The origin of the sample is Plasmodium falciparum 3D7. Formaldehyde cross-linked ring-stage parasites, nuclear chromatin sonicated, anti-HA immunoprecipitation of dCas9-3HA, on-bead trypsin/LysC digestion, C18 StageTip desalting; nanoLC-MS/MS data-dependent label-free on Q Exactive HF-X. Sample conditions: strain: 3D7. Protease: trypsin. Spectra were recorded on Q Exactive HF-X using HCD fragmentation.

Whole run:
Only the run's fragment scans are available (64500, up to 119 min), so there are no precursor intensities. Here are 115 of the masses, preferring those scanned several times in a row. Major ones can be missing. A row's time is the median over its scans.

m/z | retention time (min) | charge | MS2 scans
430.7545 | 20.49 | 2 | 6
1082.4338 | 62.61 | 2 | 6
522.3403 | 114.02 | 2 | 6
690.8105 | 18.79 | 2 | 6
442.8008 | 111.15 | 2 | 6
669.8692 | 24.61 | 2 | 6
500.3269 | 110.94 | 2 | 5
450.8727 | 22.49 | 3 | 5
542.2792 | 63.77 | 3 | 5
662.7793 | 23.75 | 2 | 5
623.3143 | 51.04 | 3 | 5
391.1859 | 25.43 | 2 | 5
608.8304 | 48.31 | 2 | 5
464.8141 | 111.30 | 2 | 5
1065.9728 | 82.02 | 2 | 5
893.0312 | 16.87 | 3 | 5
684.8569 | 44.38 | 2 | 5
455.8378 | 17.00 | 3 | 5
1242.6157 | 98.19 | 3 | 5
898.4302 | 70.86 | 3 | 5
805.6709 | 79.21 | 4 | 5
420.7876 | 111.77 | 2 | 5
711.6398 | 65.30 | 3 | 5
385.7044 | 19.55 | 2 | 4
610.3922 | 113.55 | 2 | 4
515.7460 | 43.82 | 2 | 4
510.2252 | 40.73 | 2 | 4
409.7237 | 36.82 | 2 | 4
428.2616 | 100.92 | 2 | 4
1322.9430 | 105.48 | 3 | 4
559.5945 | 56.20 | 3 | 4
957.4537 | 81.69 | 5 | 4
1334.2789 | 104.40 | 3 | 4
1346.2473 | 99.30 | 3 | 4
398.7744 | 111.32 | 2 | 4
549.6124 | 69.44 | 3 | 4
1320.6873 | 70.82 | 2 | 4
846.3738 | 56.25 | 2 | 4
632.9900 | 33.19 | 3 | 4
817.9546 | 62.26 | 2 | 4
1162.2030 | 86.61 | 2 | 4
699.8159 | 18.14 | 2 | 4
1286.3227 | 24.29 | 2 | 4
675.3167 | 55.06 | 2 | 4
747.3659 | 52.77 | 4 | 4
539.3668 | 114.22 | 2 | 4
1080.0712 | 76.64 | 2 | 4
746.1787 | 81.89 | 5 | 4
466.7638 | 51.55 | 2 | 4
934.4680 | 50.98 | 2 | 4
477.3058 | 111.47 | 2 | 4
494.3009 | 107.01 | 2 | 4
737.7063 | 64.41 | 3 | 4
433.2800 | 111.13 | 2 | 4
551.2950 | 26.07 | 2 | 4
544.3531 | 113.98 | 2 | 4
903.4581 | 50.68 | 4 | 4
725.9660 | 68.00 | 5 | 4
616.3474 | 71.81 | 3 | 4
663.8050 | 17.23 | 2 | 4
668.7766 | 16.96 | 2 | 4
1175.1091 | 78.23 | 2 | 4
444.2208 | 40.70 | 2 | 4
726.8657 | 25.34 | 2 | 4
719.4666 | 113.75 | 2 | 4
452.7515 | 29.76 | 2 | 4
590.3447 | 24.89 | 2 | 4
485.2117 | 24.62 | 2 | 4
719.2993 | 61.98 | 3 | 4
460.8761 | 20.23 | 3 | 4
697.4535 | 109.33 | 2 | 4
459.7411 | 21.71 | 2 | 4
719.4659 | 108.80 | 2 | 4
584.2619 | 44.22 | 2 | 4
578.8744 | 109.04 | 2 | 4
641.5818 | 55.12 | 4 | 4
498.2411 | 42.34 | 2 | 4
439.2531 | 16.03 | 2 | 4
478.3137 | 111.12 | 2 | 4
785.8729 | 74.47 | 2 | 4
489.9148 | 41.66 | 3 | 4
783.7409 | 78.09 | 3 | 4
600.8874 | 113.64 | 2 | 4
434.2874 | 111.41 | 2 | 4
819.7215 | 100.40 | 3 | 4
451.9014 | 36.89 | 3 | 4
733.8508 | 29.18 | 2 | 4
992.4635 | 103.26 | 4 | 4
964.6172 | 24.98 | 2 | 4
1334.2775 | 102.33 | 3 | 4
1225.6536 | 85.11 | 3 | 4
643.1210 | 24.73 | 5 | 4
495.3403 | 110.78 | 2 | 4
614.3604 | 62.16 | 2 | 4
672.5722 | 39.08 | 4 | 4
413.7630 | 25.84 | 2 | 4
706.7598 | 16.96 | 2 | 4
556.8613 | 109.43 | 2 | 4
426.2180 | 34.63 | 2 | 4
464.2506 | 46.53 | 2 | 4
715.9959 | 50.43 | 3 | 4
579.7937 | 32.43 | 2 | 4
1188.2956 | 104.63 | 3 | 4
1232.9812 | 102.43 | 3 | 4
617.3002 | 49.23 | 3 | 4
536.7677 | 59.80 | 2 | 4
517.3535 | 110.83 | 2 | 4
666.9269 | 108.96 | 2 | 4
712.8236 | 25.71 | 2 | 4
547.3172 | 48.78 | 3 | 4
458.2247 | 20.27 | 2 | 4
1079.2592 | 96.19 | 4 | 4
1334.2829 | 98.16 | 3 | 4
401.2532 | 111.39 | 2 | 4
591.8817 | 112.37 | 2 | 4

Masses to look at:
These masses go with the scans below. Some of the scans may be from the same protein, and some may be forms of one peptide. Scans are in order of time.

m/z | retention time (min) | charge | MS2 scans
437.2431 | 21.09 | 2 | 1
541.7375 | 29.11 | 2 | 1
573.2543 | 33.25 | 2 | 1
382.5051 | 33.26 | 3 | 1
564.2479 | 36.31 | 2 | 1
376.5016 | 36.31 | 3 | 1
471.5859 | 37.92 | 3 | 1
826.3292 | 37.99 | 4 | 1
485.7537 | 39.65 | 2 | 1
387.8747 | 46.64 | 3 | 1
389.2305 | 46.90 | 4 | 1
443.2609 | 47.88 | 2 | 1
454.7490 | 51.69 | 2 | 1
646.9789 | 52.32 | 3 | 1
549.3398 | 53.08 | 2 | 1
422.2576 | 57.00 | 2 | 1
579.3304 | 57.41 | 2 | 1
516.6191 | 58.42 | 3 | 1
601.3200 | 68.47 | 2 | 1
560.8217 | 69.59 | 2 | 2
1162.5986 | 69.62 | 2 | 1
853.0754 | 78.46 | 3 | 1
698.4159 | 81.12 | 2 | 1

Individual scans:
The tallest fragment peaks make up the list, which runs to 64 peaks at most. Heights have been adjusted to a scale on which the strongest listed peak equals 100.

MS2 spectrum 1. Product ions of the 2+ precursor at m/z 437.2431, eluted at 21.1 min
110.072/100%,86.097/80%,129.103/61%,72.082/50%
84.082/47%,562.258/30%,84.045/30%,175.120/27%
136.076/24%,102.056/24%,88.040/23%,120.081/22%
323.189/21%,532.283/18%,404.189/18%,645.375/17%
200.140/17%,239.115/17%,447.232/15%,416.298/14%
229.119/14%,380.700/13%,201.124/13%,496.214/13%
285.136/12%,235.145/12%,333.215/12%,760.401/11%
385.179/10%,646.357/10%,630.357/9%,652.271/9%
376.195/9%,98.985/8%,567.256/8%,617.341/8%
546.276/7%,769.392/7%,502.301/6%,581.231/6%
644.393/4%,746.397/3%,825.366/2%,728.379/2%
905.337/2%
Fragment annotation:
y1	175.120
y3	404.189
y4	532.283
y5	645.375
y5++	323.189
y6	760.401
y6++	380.700
b2	229.119
a2	201.124
Imm-K-NH3	84.082
Imm-L/I	86.097
Imm-D	88.040
Candidate sequences:
1) IDLKNDR (prob. 98%)
From: Ras-related protein Rab-1B (PF3D7_0512600, A0A5K1K8H7)

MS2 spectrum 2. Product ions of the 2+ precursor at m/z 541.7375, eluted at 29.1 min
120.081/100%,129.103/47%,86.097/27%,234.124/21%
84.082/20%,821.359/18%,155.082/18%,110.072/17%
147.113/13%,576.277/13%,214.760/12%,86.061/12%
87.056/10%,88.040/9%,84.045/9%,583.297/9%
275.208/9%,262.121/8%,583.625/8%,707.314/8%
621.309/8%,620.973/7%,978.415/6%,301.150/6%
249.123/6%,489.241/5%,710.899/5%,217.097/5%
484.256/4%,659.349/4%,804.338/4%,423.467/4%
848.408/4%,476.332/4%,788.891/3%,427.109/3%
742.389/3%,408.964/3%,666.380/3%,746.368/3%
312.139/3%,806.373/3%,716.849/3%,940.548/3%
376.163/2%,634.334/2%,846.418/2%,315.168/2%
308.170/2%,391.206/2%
Fragment annotation:
y4	489.241
y5	576.277
y6	707.314
y7	821.359
b2	262.121
b3	376.163
y7-NH3	804.338
a1	87.056
a2	234.124
Imm-E-H2O	84.045
Imm-F	120.081
Candidate sequences:
1) NFNMSANER (prob. 98%)
From: AP2 domain transcription factor AP2-EXP (PF3D7_1466400, Q8IKH2)

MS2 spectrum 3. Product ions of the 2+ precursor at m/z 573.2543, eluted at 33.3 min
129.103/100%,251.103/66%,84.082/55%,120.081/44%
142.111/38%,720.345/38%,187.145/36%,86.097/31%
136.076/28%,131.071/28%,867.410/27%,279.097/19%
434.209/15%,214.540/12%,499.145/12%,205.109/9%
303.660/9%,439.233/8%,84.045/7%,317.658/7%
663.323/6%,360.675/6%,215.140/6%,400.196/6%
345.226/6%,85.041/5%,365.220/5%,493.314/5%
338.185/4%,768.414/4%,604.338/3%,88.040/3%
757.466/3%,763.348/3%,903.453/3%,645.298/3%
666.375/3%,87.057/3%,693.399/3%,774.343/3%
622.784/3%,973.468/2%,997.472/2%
Fragment annotation:
y2	338.185
y3	439.233
y5	663.323
y6	720.345
y6++	360.675
y7	867.410
y7++	434.209
b2	279.097
a1	88.040
a2	251.103
Imm-F	120.081
Imm-Y	136.076
Candidate sequences:
1) DYFGSHTYR (prob. 99%)
From: 6-phosphogluconate dehydrogenase, decarboxylating (PF3D7_1454700, Q8IKT2)

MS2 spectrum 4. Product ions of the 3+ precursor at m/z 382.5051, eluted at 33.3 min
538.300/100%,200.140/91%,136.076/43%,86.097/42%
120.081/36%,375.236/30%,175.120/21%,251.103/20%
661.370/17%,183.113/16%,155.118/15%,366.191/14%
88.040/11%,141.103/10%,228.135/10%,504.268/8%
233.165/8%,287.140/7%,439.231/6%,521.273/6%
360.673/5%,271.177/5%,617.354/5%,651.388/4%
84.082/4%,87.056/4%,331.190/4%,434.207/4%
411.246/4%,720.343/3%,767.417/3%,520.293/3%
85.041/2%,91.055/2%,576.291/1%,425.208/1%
The same neutral mass as scan 3, in a different charge state and at about the same time. Recurring here: scan 3's y3, y6, y6++ and y7++.
Fragment annotation:
y1	175.120
y3	439.231
y4	576.291
y6	720.343
y6++	360.673
y7++	434.207
y7-H2O++	425.208
a1	88.040
a2	251.103
Imm-F	120.081
Imm-Y	136.076
Candidate sequences:
1) DYFGSHTYR (prob. 99%)
From: 6-phosphogluconate dehydrogenase, decarboxylating (PF3D7_1454700, Q8IKT2)

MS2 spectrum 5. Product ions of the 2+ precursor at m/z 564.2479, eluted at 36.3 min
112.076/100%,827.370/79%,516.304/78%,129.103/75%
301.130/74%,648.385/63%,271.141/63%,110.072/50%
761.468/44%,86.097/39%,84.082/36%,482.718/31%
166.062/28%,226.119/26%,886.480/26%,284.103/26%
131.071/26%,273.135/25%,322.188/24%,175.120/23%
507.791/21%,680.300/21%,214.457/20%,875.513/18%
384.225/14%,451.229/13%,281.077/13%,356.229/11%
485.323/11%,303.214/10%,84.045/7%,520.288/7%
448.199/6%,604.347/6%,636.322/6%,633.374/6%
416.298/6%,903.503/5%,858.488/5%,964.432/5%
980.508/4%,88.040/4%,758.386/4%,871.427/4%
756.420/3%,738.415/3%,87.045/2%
Fragment annotation:
y1	175.120
y2	322.188
y3	451.229
y5	680.300
y6	827.370
y7	964.432
y7++	482.718
b2	301.130
b3	448.199
a2	273.135
Imm-E-H2O	84.045
Imm-D	88.040
Imm-H	110.072
Candidate sequences:
1) YHFNDEFR (prob. 99%)
From: Subtilisin-like protease 1 (SUB1, Q8I0V0)

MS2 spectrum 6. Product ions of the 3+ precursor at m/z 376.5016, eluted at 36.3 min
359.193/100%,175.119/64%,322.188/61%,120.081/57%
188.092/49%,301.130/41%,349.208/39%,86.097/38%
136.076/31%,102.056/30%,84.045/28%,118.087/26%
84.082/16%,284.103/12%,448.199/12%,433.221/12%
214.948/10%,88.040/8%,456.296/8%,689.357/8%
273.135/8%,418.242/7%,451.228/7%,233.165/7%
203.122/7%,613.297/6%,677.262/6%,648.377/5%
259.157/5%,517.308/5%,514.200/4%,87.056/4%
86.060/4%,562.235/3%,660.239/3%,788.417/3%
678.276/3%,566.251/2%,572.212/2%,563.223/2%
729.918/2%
Same neutral mass as scan 5, at another charge and at about the same time. Recurring here: that scan's b2, b3, y1, y2 and y3.
Fragment annotation:
y1	175.119
y2	322.188
y3	451.228
y4	566.251
b2	301.130
b3	448.199
b4	562.235
b5	677.262
y3-H2O	433.221
b5-NH3	660.239
a2	273.135
Imm-E-H2O	84.045
Imm-N	87.056
Imm-D	88.040
Imm-E	102.056
Imm-F	120.081
Imm-Y	136.076
Candidate sequences:
1) YHFNDEFR (prob. 99%)
From: Subtilisin-like protease 1 (SUB1, Q8I0V0)

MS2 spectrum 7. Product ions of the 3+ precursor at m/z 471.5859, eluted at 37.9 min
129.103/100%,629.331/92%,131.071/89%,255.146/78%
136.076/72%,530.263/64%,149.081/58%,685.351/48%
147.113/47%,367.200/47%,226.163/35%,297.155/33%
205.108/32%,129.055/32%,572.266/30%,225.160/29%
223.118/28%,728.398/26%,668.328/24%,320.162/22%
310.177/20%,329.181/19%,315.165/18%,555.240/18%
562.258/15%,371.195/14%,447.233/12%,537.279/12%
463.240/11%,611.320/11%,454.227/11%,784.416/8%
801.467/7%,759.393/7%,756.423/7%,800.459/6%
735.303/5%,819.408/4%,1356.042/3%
Fragment annotation:
y1	147.113
y2	310.177
y3	367.200
y4	530.263
y5	629.331
y5++	315.165
y6	728.398
b3	329.181
b5	572.266
b6	685.351
b7	784.416
y1-H2O	129.103
b5-NH3	555.240
b6-NH3	668.328
a7	756.423
internal VYG	320.162
Imm-Y	136.076
Candidate sequences:
1) AKEENLVVYGYK (prob. 99%)
From: 6-phosphogluconate dehydrogenase, decarboxylating (PF3D7_1454700, Q8IKT2)

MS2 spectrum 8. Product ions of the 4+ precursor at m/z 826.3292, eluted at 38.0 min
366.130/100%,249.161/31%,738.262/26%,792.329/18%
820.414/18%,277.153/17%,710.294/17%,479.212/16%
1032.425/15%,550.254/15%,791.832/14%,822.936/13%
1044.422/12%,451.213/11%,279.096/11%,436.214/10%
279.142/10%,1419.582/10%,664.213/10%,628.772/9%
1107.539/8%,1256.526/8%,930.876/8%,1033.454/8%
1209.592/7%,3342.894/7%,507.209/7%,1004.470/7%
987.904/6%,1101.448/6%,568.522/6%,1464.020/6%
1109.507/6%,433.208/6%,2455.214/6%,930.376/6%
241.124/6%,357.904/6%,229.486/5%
Fragment annotation:
y4	436.214
y5	550.254
y10	1032.425
y12	1256.526
y12++	628.772
y13	1419.582
y13++	710.294
y14++	791.832
y16++	930.376
y18++	1044.422
y19++	1101.448
b3	366.130
b4	479.212
a4	451.213
internal YL	277.153
internal DY	279.096
y14++ isotope	792.329
y16++ isotope	930.876
Candidate sequences:
1) SDYLYDDDNNNNNYYYSHSSNGHNSSSR (prob. 90%)
From: Subtilisin-like protease 1 (SUB1, Q8I0V0)

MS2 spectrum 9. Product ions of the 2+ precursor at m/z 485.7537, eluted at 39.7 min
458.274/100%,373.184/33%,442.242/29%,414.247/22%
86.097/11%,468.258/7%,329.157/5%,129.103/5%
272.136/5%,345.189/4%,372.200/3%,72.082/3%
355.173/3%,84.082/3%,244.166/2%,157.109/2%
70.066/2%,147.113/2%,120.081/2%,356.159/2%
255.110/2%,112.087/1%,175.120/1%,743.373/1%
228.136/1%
Fragment annotation:
y1	147.113
y6	743.373
b2	228.136
y1-H2O	129.103
Imm-K-NH3	84.082
Imm-L/I	86.097
Imm-F	120.081
Candidate sequences:
1) LNFNTYAK (prob. 90%)
From: Mitochondrial import receptor subunit TOM40, putative (PF3D7_0617000, C6KT11)

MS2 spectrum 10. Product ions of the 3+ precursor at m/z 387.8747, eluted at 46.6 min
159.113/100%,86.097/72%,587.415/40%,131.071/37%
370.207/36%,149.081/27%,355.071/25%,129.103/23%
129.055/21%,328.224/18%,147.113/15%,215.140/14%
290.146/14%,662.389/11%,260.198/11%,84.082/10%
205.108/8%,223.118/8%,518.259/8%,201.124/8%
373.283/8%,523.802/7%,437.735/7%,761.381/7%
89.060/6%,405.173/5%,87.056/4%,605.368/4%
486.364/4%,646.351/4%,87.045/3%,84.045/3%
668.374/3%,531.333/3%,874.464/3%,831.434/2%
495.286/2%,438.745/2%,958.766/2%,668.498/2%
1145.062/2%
Fragment annotation:
y2	290.146
y3	405.173
y4	518.259
y5	646.351
y6	761.381
y7	874.464
y7++	437.735
Imm-K-NH3	84.082
Imm-L/I	86.097
Candidate sequences:
1) SSLLDKLDDR (prob. 98%)
From: Antigen 332, DBL-like protein (PF3D7_1149000, Q8IHN4)

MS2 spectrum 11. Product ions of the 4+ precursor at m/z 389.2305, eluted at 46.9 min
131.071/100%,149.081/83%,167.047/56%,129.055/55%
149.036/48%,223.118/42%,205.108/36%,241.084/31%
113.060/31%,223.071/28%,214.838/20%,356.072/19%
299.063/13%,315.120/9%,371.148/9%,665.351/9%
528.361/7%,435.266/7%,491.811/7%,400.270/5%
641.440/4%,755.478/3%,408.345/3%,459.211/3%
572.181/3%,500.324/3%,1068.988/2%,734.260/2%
Fragment annotation:
y3	400.270
y4	528.361
y5	641.440
y6	755.478
y7++	435.266
y8++	491.811
b4	459.211
Candidate sequences:
1) TVEELINNLKKPR (prob. 90%)
From: 6-phosphogluconate dehydrogenase, decarboxylating (PF3D7_1454700, Q8IKT2)

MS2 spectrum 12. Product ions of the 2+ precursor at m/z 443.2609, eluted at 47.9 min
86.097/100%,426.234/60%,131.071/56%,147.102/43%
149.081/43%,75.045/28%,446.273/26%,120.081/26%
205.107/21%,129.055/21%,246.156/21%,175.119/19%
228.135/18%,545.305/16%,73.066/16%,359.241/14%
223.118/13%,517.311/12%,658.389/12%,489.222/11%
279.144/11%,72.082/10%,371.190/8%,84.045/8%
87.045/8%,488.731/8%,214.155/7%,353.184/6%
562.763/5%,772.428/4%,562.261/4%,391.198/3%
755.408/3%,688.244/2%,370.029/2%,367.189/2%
Fragment annotation:
y1	175.119
y2	246.156
y3	359.241
y5	545.305
y6	658.389
y7	772.428
b2	228.135
y7-NH3	755.408
internal GEIA	371.190
Imm-E-H2O	84.045
Imm-L/I	86.097
Candidate sequences:
1) LNLGEIAR (prob. 99%)
From: 6-phosphogluconate dehydrogenase, decarboxylating (PF3D7_1454700, Q8IKT2)

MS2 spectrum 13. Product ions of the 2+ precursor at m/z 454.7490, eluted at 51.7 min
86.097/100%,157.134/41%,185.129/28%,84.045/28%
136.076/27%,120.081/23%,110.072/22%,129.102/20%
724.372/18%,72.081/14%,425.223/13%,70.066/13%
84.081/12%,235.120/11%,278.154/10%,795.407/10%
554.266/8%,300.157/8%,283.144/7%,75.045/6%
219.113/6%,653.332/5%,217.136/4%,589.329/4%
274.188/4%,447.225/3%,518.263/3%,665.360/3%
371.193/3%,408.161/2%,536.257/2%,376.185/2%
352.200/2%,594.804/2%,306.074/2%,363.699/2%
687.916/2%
Fragment annotation:
y2	278.154
y3	425.223
y4	554.266
y5	653.332
y6	724.372
y7	795.407
b2	185.129
y1-H2O	129.102
y4-H2O	536.257
a2	157.134
internal AVE	300.157
internal AAVE	371.193
internal VEF	376.185
internal EFM	408.161
internal AVEF	447.225
Imm-V	72.081
Imm-E-H2O	84.045
Imm-K-NH3	84.081
Imm-L/I	86.097
Imm-F	120.081
Candidate sequences:
1) LAAVEFMK (prob. 99%)
From: AP2 domain transcription factor AP2-EXP (PF3D7_1466400, Q8IKH2)

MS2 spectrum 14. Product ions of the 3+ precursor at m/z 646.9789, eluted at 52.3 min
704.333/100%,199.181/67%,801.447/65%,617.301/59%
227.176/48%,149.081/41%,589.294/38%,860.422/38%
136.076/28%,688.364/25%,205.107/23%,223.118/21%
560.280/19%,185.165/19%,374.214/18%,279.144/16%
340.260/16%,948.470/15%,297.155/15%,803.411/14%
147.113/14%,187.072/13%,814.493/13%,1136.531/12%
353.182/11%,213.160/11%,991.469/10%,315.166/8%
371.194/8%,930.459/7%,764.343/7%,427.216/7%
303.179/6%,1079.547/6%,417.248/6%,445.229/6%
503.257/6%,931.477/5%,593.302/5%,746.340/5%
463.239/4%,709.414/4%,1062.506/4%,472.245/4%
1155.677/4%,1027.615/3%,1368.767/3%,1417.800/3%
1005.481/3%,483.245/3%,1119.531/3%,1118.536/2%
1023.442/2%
Fragment annotation:
y3	303.179
y4	374.214
y5	503.257
y6	560.280
y7	617.301
y8	704.333
y9	803.411
y10	860.422
y11	991.469
y12	1062.506
b4	472.245
b6	764.343
b8	948.470
b10	1136.531
b6-H2O	746.340
b8-H2O	930.459
b10-H2O	1118.536
Imm-Y	136.076
b10-H2O isotope	1119.531
Candidate sequences:
1) EKDVEYLAMGVSGGEAGAR (prob. 99%)
From: 6-phosphogluconate dehydrogenase, decarboxylating (PF3D7_1454700, Q8IKT2)

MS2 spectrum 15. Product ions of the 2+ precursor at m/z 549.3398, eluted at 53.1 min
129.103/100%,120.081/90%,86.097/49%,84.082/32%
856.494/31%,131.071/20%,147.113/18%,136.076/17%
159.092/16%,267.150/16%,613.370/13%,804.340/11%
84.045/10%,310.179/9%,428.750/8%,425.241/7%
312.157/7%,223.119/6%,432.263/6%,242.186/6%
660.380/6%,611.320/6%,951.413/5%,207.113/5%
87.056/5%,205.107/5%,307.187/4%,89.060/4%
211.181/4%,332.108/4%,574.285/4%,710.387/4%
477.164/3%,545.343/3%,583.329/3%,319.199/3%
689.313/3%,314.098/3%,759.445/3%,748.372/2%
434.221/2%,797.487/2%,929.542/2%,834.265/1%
Fragment annotation:
y1	147.113
y3	432.263
y4	545.343
y5	660.380
y6	759.445
y7	856.494
y7++	428.750
b2	242.186
y1-H2O	129.103
internal PVD	312.157
internal IPVD	425.241
internal PVDIW	611.320
internal PVDIWV	710.387
Imm-K-NH3	84.082
Imm-L/I	86.097
Imm-W	159.092
Candidate sequences:
1) KIPVDIWVK (prob. 99%)
From: non-specific serine/threonine protein kinase (PF3D7_1016400, Q8IJN3)

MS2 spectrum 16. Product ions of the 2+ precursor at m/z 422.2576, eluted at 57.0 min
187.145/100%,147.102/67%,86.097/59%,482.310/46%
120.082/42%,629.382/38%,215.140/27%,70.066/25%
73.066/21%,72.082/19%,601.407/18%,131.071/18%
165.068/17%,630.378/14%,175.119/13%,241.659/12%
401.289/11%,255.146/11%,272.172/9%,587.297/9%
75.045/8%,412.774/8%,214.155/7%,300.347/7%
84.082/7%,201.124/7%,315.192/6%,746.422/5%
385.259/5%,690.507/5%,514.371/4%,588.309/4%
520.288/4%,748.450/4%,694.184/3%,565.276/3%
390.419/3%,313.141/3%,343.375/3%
Fragment annotation:
y1	175.119
y2	272.172
y3	385.259
y4	482.310
y4++	241.659
y5	629.382
y5++	315.192
b2	215.140
y2-NH3	255.146
a2	187.145
Imm-P	70.066
Imm-L/I	86.097
Imm-F	120.082
Candidate sequences:
1) TIFPLPR (prob. 99%)
From: DNA ligase (PF3D7_1304100, Q8IES4)

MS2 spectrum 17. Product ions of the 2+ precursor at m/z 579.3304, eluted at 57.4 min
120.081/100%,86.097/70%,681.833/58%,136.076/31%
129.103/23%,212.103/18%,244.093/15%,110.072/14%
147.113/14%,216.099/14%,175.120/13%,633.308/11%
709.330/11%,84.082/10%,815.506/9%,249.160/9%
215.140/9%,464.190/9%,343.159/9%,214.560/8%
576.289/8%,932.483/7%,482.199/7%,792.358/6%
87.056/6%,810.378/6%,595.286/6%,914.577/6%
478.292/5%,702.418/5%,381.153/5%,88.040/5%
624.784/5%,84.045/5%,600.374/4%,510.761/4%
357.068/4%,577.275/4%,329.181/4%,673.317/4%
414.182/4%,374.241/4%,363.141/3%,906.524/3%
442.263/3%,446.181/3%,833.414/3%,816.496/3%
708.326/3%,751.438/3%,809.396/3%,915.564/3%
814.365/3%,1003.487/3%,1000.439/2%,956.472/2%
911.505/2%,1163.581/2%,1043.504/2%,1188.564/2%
Fragment annotation:
y1	147.113
y3	374.241
y6	702.418
y7	815.506
y8	914.577
b2	244.093
b3	343.159
y1-H2O	129.103
a1	87.056
a2	216.099
internal LTN	329.181
Imm-E-H2O	84.045
Imm-K-NH3	84.082
Imm-L/I	86.097
Candidate sequences:
1) NEVLTNLLNK (prob. 98%)
From: Bromodomain protein, putative (PF3D7_1475600, Q8IK82)

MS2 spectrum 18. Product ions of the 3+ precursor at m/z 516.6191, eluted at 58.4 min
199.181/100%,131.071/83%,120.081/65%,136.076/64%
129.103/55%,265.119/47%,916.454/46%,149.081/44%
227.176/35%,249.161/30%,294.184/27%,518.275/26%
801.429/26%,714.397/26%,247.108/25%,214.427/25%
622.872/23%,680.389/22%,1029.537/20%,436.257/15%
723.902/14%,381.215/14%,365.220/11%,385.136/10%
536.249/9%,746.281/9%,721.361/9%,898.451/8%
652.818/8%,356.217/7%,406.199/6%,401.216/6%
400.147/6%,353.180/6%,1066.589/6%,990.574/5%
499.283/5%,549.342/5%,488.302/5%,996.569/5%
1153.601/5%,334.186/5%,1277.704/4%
Fragment annotation:
y2	294.184
y3	365.220
y4	436.257
y5	549.342
y11++	622.872
y12++	680.389
y13++	723.902
y1-H2O	129.103
Imm-F	120.081
Candidate sequences:
1) TSDVRPELTLAAFK (prob. 99%)
From: DNA replication licensing factor MCM6 (PF3D7_1355100, Q8IDF0)

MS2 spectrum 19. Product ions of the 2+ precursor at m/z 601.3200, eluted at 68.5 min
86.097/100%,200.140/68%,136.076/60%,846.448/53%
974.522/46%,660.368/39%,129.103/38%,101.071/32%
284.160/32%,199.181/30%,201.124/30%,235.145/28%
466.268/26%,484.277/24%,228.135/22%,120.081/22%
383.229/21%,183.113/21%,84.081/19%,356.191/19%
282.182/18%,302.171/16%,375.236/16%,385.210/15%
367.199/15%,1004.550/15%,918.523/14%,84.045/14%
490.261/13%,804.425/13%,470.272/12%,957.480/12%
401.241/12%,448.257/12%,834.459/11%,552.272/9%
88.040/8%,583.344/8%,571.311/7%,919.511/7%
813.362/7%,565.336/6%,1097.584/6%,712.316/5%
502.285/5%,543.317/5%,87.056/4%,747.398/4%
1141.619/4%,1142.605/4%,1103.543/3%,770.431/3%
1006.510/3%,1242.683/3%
Fragment annotation:
y3	375.236
y4	490.261
y5++	302.171
y6	660.368
y7	846.448
y8	974.522
b2	228.135
b3	356.191
y8-NH3	957.480
a1	87.056
a2	200.140
Imm-Q-NH3	84.045
Imm-L/I	86.097
Imm-D	88.040
Imm-Q	101.071
Candidate sequences:
1) NLQWGLDLSR (prob. 99%)
From: Subtilisin-like protease 1 (SUB1, Q8I0V0)

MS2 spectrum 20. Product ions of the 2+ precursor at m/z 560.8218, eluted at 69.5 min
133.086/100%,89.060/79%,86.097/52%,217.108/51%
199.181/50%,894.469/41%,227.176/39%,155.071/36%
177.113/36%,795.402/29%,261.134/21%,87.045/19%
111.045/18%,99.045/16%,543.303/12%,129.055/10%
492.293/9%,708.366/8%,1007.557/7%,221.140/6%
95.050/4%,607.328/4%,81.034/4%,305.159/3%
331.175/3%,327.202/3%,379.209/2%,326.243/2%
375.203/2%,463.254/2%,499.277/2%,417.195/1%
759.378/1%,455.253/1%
Fragment annotation:
y3	379.209
y4	492.293
y5	607.328
y6	708.366
y7	795.402
y8	894.469
y9	1007.557
b2	227.176
b3	326.243
a2	199.181
Imm-L/I	86.097
Candidate sequences:
1) ILVSTDLFGR (prob. 99%)
From: RNA helicase (PF3D7_0209800, Q9TY94)

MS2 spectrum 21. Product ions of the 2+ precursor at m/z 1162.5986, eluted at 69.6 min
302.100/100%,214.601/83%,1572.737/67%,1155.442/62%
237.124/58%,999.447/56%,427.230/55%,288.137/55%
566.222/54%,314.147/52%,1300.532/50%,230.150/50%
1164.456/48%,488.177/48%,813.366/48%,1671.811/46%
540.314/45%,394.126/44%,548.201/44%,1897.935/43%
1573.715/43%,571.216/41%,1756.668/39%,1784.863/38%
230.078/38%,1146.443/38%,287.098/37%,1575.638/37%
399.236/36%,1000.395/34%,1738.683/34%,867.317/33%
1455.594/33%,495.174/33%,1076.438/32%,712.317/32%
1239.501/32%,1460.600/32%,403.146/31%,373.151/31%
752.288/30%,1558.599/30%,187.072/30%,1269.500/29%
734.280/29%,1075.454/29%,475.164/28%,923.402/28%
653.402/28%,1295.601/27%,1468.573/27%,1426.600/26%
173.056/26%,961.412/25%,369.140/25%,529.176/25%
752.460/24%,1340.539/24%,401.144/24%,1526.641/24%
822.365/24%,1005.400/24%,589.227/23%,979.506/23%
Fragment annotation:
y8	979.506
y13	1572.737
y14	1671.811
y15	1784.863
y16	1897.935
b4	314.147
b5	427.230
b6	540.314
b7	653.402
b8	752.460
a5	399.236
Candidate sequences:
1) GAQGIIIVYDVTDRDSFNNVK (prob. 90%)
From: Ras-related protein Rab-1B (PF3D7_0512600, A0A5K1K8H7)

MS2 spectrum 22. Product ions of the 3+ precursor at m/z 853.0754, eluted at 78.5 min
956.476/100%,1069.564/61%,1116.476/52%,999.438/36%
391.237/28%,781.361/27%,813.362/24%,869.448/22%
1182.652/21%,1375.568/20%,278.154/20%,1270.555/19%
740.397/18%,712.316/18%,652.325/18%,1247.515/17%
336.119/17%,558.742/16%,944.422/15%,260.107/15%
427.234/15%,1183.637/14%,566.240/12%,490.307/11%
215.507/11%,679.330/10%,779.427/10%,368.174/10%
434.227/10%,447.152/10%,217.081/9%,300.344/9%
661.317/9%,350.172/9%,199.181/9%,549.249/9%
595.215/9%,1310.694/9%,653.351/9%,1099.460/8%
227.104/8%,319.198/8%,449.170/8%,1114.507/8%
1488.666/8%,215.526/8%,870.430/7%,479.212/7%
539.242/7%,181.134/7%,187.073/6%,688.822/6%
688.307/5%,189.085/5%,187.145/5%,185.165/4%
Fragment annotation:
y2	278.154
y3	391.237
y4	490.307
y6	740.397
y7	869.448
y8	956.476
y9	1069.564
y10	1182.652
y11	1310.694
b3	368.174
b5	539.242
b6	652.325
b7	781.361
b8	944.422
b10	1116.476
b10++	558.742
b11	1247.515
b12	1375.568
b13	1488.666
b10-NH3	1099.460
internal SE-CO	189.085
internal SE	217.081
internal MQ	260.107
internal YGD	336.119
internal SYV	350.172
internal ESYV	479.212
Candidate sequences:
1) MVHNGIEYGDMQLISESYVIMK (prob. 99%)
From: 6-phosphogluconate dehydrogenase, decarboxylating (PF3D7_1454700, Q8IKT2)

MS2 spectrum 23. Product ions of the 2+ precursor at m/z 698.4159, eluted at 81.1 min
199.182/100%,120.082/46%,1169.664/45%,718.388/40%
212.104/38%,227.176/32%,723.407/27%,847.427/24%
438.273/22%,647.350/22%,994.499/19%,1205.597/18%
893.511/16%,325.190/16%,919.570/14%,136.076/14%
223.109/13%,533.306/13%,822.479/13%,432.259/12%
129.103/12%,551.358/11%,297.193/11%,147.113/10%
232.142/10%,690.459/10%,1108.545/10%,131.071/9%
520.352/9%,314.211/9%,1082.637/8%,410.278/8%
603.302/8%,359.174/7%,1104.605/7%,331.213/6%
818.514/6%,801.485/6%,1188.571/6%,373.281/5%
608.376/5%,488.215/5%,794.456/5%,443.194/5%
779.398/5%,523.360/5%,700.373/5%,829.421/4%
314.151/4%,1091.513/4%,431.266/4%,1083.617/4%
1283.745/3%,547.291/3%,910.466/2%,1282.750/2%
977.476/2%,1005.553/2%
Fragment annotation:
y1	147.113
y3	373.281
y4	520.352
y6	690.459
y7	818.514
y8	919.570
y9	1082.637
y10	1169.664
y11	1282.750
b2	227.176
b3	314.211
y1-H2O	129.103
y7-NH3	801.485
y9-NH3++	533.306
b9-H2O	1005.553
a2	199.182
internal GLFL	431.266
Imm-F	120.082
Imm-Y	136.076
y11 isotope	1283.745
Candidate sequences:
1) IISYTQGLFLLK (prob. 99%)
From: 6-phosphogluconate dehydrogenase, decarboxylating (PF3D7_1454700, Q8IKT2)

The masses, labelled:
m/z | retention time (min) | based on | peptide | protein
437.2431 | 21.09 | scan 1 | IDLKNDR | Ras-related protein Rab-1B (A0A5K1K8H7)
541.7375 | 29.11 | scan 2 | NFNMSANER | AP2 domain transcription factor AP2-EXP (Q8IKH2)
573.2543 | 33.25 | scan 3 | DYFGSHTYR | 6-phosphogluconate dehydrogenase, decarboxylating (Q8IKT2)
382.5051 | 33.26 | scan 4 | DYFGSHTYR | 6-phosphogluconate dehydrogenase, decarboxylating (Q8IKT2)
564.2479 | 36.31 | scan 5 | YHFNDEFR | SUB1
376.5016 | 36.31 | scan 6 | YHFNDEFR | SUB1
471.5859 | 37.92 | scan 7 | AKEENLVVYGYK | 6-phosphogluconate dehydrogenase, decarboxylating (Q8IKT2)
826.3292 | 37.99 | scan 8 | SDYLYDDDNNNNNYYYSHSSNGHNSSSR | SUB1
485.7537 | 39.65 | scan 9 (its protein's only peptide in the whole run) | LNFNTYAK | Mitochondrial import receptor subunit TOM40, putative (C6KT11) (rests on one peptide)
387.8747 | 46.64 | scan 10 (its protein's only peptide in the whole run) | SSLLDKLDDR | Antigen 332, DBL-like protein (Q8IHN4) (rests on one peptide)
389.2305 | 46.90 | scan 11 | TVEELINNLKKPR | 6-phosphogluconate dehydrogenase, decarboxylating (Q8IKT2)
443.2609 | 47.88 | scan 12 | LNLGEIAR | 6-phosphogluconate dehydrogenase, decarboxylating (Q8IKT2)
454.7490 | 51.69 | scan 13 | LAAVEFMK | AP2 domain transcription factor AP2-EXP (Q8IKH2)
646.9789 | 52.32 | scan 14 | EKDVEYLAMGVSGGEAGAR | 6-phosphogluconate dehydrogenase, decarboxylating (Q8IKT2)
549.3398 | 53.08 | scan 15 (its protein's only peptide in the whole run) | KIPVDIWVK | non-specific serine/threonine protein kinase (Q8IJN3) (rests on one peptide)
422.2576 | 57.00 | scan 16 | TIFPLPR | DNA ligase (Q8IES4)
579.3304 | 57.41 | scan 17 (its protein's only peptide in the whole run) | NEVLTNLLNK | Bromodomain protein, putative (Q8IK82) (rests on one peptide)
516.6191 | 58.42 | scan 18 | TSDVRPELTLAAFK | DNA replication licensing factor MCM6 (Q8IDF0)
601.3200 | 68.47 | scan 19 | NLQWGLDLSR | SUB1
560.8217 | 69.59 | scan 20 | ILVSTDLFGR | RNA helicase (Q9TY94)
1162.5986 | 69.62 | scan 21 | GAQGIIIVYDVTDRDSFNNVK | Ras-related protein Rab-1B (A0A5K1K8H7)
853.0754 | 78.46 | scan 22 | MVHNGIEYGDMQLISESYVIMK | 6-phosphogluconate dehydrogenase, decarboxylating (Q8IKT2)
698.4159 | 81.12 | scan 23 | IISYTQGLFLLK | 6-phosphogluconate dehydrogenase, decarboxylating (Q8IKT2)

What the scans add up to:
- Scans 1 and 21: 2 peptides of Ras-related protein Rab-1B (PF3D7_0512600, A0A5K1K8H7). These scans cover residues 80-100 and 123-129 of its 200 residues.
- Scans 2 and 13: 2 peptides of AP2 domain transcription factor AP2-EXP (PF3D7_1466400, Q8IKH2). These scans cover residues 107-114 and 182-190 of its 813 residues.
- Scans 3, 4, 7, 11, 12, 14, 22 and 23: 7 peptides of 6-phosphogluconate dehydrogenase, decarboxylating (PF3D7_1454700, Q8IKT2). These scans cover residues 44-68, 117-135, 183-204, 332-343, 353-360 and 448-456 of its 468 residues.
- Scans 5, 6, 8 and 19: 3 peptides of Subtilisin-like protease 1 (SUB1, Q8I0V0). These scans cover residues 294-321 and 333-350 of its 688 residues.